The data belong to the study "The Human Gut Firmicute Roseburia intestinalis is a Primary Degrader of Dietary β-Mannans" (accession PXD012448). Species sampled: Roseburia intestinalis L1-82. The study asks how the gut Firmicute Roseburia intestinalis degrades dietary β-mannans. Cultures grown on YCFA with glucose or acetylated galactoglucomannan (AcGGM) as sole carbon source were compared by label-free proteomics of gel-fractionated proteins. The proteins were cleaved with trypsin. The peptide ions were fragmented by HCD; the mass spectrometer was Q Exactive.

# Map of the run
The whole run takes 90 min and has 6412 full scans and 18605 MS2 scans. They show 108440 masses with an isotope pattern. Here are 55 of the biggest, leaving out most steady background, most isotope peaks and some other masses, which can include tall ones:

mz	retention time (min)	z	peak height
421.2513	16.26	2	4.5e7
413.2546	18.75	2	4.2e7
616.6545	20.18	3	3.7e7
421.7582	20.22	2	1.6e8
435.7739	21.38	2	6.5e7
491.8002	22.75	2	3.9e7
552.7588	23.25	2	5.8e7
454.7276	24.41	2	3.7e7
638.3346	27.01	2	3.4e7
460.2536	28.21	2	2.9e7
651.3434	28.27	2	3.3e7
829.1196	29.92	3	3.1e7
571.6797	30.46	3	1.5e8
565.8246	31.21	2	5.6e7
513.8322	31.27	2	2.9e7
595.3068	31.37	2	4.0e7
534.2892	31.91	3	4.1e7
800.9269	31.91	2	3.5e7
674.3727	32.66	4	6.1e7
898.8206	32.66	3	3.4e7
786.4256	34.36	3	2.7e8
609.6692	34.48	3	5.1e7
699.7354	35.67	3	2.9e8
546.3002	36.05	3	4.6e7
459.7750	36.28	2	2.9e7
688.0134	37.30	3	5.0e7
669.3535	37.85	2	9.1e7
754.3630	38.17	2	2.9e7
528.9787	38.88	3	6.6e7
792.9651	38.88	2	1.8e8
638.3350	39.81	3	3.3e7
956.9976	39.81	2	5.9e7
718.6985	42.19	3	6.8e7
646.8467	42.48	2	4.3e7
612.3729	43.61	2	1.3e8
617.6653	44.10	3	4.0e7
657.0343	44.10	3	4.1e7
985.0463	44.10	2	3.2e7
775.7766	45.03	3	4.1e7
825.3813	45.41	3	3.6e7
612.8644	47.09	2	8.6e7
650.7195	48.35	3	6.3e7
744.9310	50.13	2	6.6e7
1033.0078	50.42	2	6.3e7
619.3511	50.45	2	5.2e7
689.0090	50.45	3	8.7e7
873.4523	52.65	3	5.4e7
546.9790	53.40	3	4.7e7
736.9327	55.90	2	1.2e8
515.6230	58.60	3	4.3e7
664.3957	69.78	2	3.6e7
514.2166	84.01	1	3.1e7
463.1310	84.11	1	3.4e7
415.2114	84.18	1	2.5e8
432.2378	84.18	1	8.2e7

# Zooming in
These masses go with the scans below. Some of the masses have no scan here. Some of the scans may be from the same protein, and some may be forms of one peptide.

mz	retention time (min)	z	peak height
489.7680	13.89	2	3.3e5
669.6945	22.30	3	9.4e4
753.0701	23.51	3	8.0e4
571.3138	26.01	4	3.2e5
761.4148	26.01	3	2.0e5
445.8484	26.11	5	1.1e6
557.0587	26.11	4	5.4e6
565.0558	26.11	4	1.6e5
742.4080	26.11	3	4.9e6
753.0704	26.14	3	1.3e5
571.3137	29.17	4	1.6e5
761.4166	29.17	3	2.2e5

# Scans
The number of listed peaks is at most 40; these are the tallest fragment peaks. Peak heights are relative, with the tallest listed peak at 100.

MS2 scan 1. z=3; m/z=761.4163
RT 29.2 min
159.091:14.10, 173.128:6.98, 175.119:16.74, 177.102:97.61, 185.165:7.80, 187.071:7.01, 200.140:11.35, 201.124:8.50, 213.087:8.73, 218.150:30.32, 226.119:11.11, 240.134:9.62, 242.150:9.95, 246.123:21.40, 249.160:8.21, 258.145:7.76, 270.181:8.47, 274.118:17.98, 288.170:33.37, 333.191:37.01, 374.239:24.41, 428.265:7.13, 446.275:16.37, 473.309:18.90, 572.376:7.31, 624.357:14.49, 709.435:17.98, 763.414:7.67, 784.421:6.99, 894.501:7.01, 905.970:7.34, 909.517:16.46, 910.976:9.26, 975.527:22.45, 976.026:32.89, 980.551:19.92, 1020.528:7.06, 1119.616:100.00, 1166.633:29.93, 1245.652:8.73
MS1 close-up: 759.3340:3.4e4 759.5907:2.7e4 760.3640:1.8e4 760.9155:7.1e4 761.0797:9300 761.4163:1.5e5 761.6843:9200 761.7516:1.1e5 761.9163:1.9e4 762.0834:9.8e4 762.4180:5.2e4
Peptide: (+57.02)-FKLQEGEKVWAAEHVVGVAK 0.55 / FK(+57.02)LQEGEKVWAAEHVVGVAK 0.20 / other 0.25
These differ only in where the modification sits.
Protein: Reverse rubrerythrin-1 (rbr3A, C7GAM0), if the peptide is right
Assigned peaks, assuming the first: Imm-W (159.091); a1+ (177.102); int. EG (187.071); y2-H2O+ (200.140); y2-NH3+ (201.124); y2+ (218.150); int. EK-H2O (240.134); int. LQ (242.150); int. EK (258.145); b2+ (333.191); y4+ (374.239); b3-H2O+ (428.265); b3+ (446.275); y5+ (473.309); y6+ (572.376); y7+ (709.435); y9+ (909.517); y18++ (975.527); y18++ M+1 (976.026); y10+ (980.551); y11+ (1166.633)

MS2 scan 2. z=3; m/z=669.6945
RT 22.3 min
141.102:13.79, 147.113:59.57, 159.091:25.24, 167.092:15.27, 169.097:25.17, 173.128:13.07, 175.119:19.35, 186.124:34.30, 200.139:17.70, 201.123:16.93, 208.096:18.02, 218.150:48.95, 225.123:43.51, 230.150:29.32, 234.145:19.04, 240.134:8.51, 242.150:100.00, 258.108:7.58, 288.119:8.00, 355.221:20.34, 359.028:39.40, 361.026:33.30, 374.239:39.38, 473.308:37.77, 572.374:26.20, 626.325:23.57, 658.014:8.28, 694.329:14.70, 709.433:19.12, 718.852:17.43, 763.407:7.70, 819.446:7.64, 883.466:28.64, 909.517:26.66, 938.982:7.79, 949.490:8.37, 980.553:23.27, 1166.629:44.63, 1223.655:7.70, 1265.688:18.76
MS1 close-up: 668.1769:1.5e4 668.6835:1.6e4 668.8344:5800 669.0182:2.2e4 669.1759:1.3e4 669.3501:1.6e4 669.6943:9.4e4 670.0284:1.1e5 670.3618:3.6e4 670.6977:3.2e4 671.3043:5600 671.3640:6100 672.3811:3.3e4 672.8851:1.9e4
Peptide: LQEGEK(+57.02)VWAAEHVVGVAK 0.60 / LQE(+57.02)GEKVWAAEHVVGVAK 0.10 / LQEGE(+57.02)KVWAAEHVVGVAK 0.10 / other 0.20
These differ only in where the modification sits.
Protein: Reverse rubrerythrin-1 (rbr3A, C7GAM0), if the peptide is right
Assigned peaks, assuming the first: y1+ (147.113); Imm-W (159.091); y2-H2O+ (200.139); y2-NH3+ (201.123); y2+ (218.150); b2-NH3+ (225.123); b2+ (242.150); int. QE (258.108); y7++ (355.221); y4+ (374.239); y5+ (473.308); y6+ (572.374); y7+ (709.433); y16++ (883.466); y9+ (909.517); y17-NH3++ (938.982); y10+ (980.553); y11+ (1166.629); y12+ (1265.688)

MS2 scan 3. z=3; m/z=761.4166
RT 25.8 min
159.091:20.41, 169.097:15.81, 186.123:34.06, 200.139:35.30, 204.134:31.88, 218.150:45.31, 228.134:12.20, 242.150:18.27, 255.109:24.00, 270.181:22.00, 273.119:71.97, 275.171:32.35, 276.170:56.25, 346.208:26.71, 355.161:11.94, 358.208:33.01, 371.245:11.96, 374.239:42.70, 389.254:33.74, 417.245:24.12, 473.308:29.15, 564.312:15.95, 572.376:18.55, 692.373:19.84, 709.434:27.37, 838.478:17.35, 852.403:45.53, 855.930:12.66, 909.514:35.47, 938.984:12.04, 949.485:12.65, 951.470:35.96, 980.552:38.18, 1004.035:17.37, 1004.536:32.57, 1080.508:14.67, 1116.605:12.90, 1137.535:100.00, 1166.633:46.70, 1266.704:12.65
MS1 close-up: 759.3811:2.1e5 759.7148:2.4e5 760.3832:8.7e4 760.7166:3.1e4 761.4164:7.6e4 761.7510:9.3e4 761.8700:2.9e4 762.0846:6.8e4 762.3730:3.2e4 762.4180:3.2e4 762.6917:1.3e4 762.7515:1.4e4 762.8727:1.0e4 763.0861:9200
Peptide: FKLQEGEK(+57.02)VWAAEHVVGVAK 0.55 / FKLQEGE(+57.02)KVWAAEHVVGVAK 0.05 / FKLQE(+57.02)GEKVWAAEHVVGVAK 0.05 / other 0.35
These differ only in where the modification sits.
Protein: Reverse rubrerythrin-1 (rbr3A, C7GAM0), if the peptide is right
Assigned peaks, assuming the first: Imm-W (159.091); b3-H2O++ (186.123); y2-H2O+ (200.139); y2+ (218.150); int. GVA (228.134); int. LQ (242.150); b2+ (276.170); b3-H2O+ (371.245); y4+ (374.239); b3+ (389.254); y5+ (473.308); y6+ (572.376); y7+ (709.434); y8+ (838.478); b14++ (855.930); y9+ (909.514); y17-NH3++ (938.984); y10+ (980.552); y18++ (1004.035); y18++ M+1 (1004.536); b9+ (1116.605); y11+ (1166.633)

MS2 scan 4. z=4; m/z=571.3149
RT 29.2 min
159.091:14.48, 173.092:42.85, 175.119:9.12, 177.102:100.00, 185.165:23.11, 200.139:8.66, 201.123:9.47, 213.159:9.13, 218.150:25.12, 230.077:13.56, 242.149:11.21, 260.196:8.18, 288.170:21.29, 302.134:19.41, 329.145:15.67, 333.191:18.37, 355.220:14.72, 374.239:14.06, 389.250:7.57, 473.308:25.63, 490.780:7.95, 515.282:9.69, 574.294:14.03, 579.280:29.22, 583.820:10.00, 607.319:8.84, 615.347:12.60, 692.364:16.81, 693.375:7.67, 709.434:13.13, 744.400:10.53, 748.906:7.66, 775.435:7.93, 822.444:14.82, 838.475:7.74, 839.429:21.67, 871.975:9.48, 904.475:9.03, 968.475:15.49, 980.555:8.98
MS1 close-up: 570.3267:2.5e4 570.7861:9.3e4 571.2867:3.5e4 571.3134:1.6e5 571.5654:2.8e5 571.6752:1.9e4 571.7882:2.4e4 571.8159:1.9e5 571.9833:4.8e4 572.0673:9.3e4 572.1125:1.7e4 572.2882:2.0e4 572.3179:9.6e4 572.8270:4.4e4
Peptide: (+57.02)-FKLQEGEKVWAAEHVVGVAK 0.25 / FK(+57.02)LQEGEKVWAAEHVVGVAK 0.10 / other 0.65
These differ only in where the modification sits.
Protein: Reverse rubrerythrin-1 (rbr3A, C7GAM0), if the peptide is right
Assigned peaks, assuming the first: Imm-W (159.091); a1+ (177.102); y2-H2O+ (200.139); y2-NH3+ (201.123); y2+ (218.150); int. LQ (242.149); b2+ (333.191); y7++ (355.220); y4+ (374.239); y5+ (473.308); y10++ (490.780); y11++ (583.820); y19+++ (693.375); y7+ (709.434); y8+ (838.475); y10+ (980.555)

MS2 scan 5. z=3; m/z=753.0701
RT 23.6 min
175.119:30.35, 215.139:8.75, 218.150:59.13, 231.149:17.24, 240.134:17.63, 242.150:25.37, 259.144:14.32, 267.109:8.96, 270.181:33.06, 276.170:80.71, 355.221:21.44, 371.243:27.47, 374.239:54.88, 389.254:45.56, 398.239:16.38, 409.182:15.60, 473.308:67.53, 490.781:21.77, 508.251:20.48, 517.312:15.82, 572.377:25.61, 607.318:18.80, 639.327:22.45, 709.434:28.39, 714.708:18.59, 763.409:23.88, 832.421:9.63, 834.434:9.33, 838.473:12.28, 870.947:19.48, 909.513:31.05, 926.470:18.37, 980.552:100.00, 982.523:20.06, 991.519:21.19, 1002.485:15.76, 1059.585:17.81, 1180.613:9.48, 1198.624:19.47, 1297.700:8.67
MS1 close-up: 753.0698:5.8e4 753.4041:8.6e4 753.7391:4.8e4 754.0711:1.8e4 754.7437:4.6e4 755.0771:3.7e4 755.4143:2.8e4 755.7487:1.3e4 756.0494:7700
Peptide: FKLQEGEKVW(+31.99)AAEHVVGVAK 0.90
Protein: Reverse rubrerythrin-1 (rbr3A, C7GAM0)
Assigned peaks: y2+ (218.150); int. LQ (242.150); b2-NH3+ (259.144); int. EH (267.109); b2+ (276.170); y7++ (355.221); b3-H2O+ (371.243); y4+ (374.239); b3+ (389.254); int. AAEH (409.182); y5+ (473.308); y10++ (490.781); b4+ (517.312); y6+ (572.377); b10++ (639.327); y7+ (709.434); b7+ (832.421); y8+ (838.473); y16++ (870.947); y9+ (909.513); y17-NH3++ (926.470); y10+ (980.552); y18-H2O++ (982.523); y18++ (991.519); b9+ (1059.585); y11-H2O+ (1180.613); y11+ (1198.624)

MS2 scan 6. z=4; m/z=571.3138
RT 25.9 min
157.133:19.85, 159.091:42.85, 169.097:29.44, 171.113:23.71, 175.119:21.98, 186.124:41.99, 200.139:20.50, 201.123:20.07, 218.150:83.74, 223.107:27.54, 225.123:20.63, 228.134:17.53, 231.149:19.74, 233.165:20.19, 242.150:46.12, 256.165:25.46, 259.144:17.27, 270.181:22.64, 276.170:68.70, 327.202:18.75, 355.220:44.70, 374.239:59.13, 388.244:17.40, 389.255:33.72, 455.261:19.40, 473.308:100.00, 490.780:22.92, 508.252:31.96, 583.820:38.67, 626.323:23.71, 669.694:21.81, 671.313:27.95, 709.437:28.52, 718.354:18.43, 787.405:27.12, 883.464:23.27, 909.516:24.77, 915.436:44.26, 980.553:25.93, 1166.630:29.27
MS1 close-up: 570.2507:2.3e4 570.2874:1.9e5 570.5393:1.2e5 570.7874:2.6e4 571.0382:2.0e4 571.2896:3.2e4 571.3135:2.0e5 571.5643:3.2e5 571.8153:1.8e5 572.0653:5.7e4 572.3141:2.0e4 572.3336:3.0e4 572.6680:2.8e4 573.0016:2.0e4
Relative to scan 5, the neutral mass is about 25.04 Da heavier. Recurring here: that scan's y2+, y4+, y5+, y7+, y7++, y9+, y10+ and y10++. Moved by the same mass, divided by the ion's charge: scan 5's y16++ to 883.464.
Peptide: FKLQEGEK(+57.02)VWAAEHVVGVAK 0.55 / FKLQEGE(+57.02)KVWAAEHVVGVAK 0.10 / FKLQE(+57.02)GEKVWAAEHVVGVAK 0.10 / other 0.25
These differ only in where the modification sits.
Protein: Reverse rubrerythrin-1 (rbr3A, C7GAM0), if the peptide is right
Assigned peaks, assuming the first: Imm-W (159.091); int. VA (171.113); b3-H2O++ (186.124); y2-H2O+ (200.139); y2-NH3+ (201.123); y2+ (218.150); int. GVA (228.134); int. LQ (242.150); int. VVG (256.165); b2-NH3+ (259.144); b2+ (276.170); int. VGVA (327.202); y7++ (355.220); y4+ (374.239); b3+ (389.255); y9++ (455.261); y5+ (473.308); y10++ (490.780); y11++ (583.820); y18+++ (669.694); y7+ (709.437); b13++ (787.405); y16++ (883.464); y9+ (909.516); y10+ (980.553); y11+ (1166.630)

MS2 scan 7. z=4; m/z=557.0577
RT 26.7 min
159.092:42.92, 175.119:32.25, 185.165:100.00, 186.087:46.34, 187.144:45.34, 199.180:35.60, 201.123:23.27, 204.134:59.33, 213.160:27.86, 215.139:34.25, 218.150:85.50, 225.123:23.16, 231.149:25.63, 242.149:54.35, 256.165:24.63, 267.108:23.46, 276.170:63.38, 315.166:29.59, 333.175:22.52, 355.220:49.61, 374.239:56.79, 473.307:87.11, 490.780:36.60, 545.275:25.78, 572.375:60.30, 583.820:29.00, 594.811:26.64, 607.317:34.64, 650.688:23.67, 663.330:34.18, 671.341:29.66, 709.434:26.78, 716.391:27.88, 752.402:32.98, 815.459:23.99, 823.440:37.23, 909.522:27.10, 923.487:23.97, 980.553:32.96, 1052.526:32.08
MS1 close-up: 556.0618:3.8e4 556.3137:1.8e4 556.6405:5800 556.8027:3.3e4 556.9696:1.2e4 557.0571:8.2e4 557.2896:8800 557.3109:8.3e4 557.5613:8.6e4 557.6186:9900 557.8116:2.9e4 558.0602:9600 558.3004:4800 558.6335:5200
Against scan 5, this peptide measures about 31.99 Da lighter. Recurring here: scan 5's y4+, y5+, y6+, y7+, y7++, y9+, y10+ and y10++.
Peptide: FKLQEGEKVWAAEHVVGVAK 0.90
Protein: Reverse rubrerythrin-1 (rbr3A, C7GAM0)
Assigned peaks: Imm-W (159.092); y2-NH3+ (201.123); y2+ (218.150); int. LQ (242.149); int. VVG (256.165); int. EH (267.108); b2+ (276.170); b5-NH3++ (315.166); y7++ (355.220); y4+ (374.239); y5+ (473.307); y10++ (490.780); y6+ (572.375); y11++ (583.820); y18+++ (650.688); y7+ (709.434); y9+ (909.522); y10+ (980.553)

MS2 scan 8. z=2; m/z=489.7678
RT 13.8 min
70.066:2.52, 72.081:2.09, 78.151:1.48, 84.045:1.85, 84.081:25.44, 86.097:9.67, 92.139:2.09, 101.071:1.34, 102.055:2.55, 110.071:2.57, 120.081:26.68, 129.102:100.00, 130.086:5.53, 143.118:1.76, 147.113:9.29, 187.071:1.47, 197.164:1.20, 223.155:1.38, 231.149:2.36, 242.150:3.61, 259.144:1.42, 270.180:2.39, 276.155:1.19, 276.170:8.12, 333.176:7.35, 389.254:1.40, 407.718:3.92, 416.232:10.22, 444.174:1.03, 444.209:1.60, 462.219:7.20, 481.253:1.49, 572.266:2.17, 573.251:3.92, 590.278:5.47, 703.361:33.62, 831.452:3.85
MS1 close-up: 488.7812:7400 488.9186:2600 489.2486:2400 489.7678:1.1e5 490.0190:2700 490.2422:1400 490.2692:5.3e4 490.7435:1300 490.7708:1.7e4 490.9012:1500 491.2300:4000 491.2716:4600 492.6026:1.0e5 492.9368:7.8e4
Peptide: FKLQEGEK 0.99
Protein: Reverse rubrerythrin-1 (rbr3A, C7GAM0)
Assigned peaks: Imm-E-H2O (84.045); Imm-K-NH3 (84.081); Imm-L/I (86.097); Imm-Q (101.071); Imm-E (102.055); Imm-F (120.081); y1-H2O+ (129.102); y1-NH3+ (130.086); y1+ (147.113); int. EG (187.071); int. LQ (242.150); b2-NH3+ (259.144); y2+ (276.155); b2+ (276.170); y3+ (333.176); b3+ (389.254); y7-NH3++ (407.718); y7++ (416.232); int. QEGE (444.174); y4-H2O+ (444.209); y4+ (462.219); precursor-NH3++ (481.253); y5-H2O+ (572.266); y5-NH3+ (573.251); y5+ (590.278); y6+ (703.361); y7+ (831.452)

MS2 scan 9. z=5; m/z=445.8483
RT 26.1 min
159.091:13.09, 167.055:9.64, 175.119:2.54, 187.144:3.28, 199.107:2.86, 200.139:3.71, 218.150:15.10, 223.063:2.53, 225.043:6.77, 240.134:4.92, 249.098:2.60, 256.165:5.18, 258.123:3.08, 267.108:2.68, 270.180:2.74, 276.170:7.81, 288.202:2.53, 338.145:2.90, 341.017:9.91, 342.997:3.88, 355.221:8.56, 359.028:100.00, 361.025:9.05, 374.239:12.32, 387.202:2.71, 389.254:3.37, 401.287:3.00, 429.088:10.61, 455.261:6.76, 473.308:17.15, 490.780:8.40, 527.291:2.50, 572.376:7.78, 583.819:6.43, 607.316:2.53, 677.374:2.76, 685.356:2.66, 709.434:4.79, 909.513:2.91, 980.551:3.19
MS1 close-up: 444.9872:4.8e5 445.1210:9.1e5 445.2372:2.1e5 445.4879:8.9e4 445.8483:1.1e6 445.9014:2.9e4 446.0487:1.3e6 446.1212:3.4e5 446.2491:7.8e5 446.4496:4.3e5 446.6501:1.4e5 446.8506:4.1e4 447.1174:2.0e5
The same neutral mass as scan 7, in a different charge state. Recurring here: scan 7's y5+, y6+, y7+, y7++, y9+, y10+, y10++ and y11++.
Peptide: FKLQEGEKVWAAEHVVGVAK 0.99
Protein: Reverse rubrerythrin-1 (rbr3A, C7GAM0)
Assigned peaks: Imm-W (159.091); y2-H2O+ (200.139); y2+ (218.150); int. VVG (256.165); b2+ (276.170); int. AEH (338.145); y7++ (355.221); y4+ (374.239); b3+ (389.254); y9++ (455.261); y5+ (473.308); y10++ (490.780); y15+++ (527.291); y6+ (572.376); y11++ (583.819); y7+ (709.434); y9+ (909.513); y10+ (980.551)

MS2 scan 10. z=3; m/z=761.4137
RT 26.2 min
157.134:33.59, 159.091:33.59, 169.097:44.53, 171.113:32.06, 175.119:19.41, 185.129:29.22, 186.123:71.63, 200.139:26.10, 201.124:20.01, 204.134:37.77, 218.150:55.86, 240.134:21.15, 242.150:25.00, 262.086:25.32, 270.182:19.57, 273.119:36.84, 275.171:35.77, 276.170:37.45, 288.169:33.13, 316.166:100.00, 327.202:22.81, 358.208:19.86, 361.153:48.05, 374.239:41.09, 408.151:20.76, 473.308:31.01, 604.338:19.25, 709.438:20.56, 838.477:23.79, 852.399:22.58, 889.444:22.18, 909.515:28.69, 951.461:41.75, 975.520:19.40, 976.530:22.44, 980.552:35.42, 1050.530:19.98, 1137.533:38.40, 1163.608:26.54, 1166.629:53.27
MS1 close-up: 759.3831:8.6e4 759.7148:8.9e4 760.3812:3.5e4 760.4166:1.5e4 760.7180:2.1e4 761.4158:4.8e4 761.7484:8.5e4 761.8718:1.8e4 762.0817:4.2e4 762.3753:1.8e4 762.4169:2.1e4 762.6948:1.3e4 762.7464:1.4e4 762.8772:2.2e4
Peptide: FK(+57.02)LQEGEKVWAAEHVVGVAK 0.25 / (+57.02)-FKLQEGEKVWAAEHVVGVAK 0.10 / other 0.65
These differ only in where the modification sits.
Protein: Reverse rubrerythrin-1 (rbr3A, C7GAM0), if the peptide is right
Assigned peaks, assuming the first: Imm-W (159.091); y2-H2O+ (200.139); y2-NH3+ (201.124); y2+ (218.150); b2-NH3+ (316.166); int. VGVA (327.202); y4+ (374.239); y5+ (473.308); y7+ (709.438); y8+ (838.477); b7+ (889.444); y9+ (909.515); y18++ (975.520); y10+ (980.552); y11+ (1166.629)

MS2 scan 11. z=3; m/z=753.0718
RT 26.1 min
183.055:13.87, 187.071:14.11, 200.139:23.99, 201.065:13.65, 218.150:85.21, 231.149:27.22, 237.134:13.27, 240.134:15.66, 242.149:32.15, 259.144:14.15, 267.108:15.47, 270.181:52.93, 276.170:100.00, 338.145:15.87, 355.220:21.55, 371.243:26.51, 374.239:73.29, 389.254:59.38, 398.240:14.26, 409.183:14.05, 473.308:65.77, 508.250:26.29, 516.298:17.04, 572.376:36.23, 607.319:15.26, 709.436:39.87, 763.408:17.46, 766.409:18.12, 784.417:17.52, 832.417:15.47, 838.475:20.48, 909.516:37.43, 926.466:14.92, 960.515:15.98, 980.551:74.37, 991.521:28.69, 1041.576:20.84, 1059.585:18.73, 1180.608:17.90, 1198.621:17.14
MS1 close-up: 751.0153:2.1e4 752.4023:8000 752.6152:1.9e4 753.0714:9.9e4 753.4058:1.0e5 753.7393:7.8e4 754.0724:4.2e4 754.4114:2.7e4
Same precursor as scan 5, but 3 min later. Shared peaks include that scan's y6+, y7+, y7++, y8+, y9+, y10+, y11+ and y18++.
Peptide: FKLQEGEKVW(+31.99)AAEHVVGVAK 0.90
Protein: Reverse rubrerythrin-1 (rbr3A, C7GAM0)
Assigned peaks: int. EG (187.071); y2-H2O+ (200.139); y2+ (218.150); int. HV (237.134); int. LQ (242.149); b2-NH3+ (259.144); int. EH (267.108); b2+ (276.170); int. AEH (338.145); y7++ (355.220); b3-H2O+ (371.243); y4+ (374.239); b3+ (389.254); int. AAEH (409.183); y5+ (473.308); y6+ (572.376); y7+ (709.436); b7+ (832.417); y8+ (838.475); y9+ (909.516); y17-NH3++ (926.466); b8+ (960.515); y10+ (980.551); y18++ (991.521); b9-H2O+ (1041.576); b9+ (1059.585); y11-H2O+ (1180.608); y11+ (1198.621)

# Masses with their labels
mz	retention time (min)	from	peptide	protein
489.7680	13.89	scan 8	FKLQEGEK	rbr3A
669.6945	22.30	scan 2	LQEGEK(+57.02)VWAAEHVVGVAK (uncertain)	rbr3A, if the peptide is right
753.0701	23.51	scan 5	FKLQEGEKVW(+31.99)AAEHVVGVAK	rbr3A
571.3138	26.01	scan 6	FKLQEGEK(+57.02)VWAAEHVVGVAK (uncertain)	rbr3A, if the peptide is right
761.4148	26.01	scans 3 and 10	FKLQEGEK(+57.02)VWAAEHVVGVAK (uncertain)	rbr3A, if the peptide is right
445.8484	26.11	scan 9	FKLQEGEKVWAAEHVVGVAK	rbr3A
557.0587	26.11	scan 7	FKLQEGEKVWAAEHVVGVAK	rbr3A
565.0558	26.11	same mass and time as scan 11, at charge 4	FKLQEGEKVW(+31.99)AAEHVVGVAK	rbr3A
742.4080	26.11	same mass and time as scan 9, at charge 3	FKLQEGEKVWAAEHVVGVAK	rbr3A
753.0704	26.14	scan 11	FKLQEGEKVW(+31.99)AAEHVVGVAK	rbr3A
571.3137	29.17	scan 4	(+57.02)-FKLQEGEKVWAAEHVVGVAK (only a guess)	rbr3A, if the peptide is right
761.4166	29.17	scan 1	(+57.02)-FKLQEGEKVWAAEHVVGVAK (uncertain)	rbr3A, if the peptide is right

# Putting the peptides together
- Scans 5, 7, 8, 9 and 11: 2 peptides of Reverse rubrerythrin-1 (rbr3A, C7GAM0). These scans cover residues 32-51 of its 180 residues. Scans 1, 2, 3, 4, 6 and 10 may belong here too.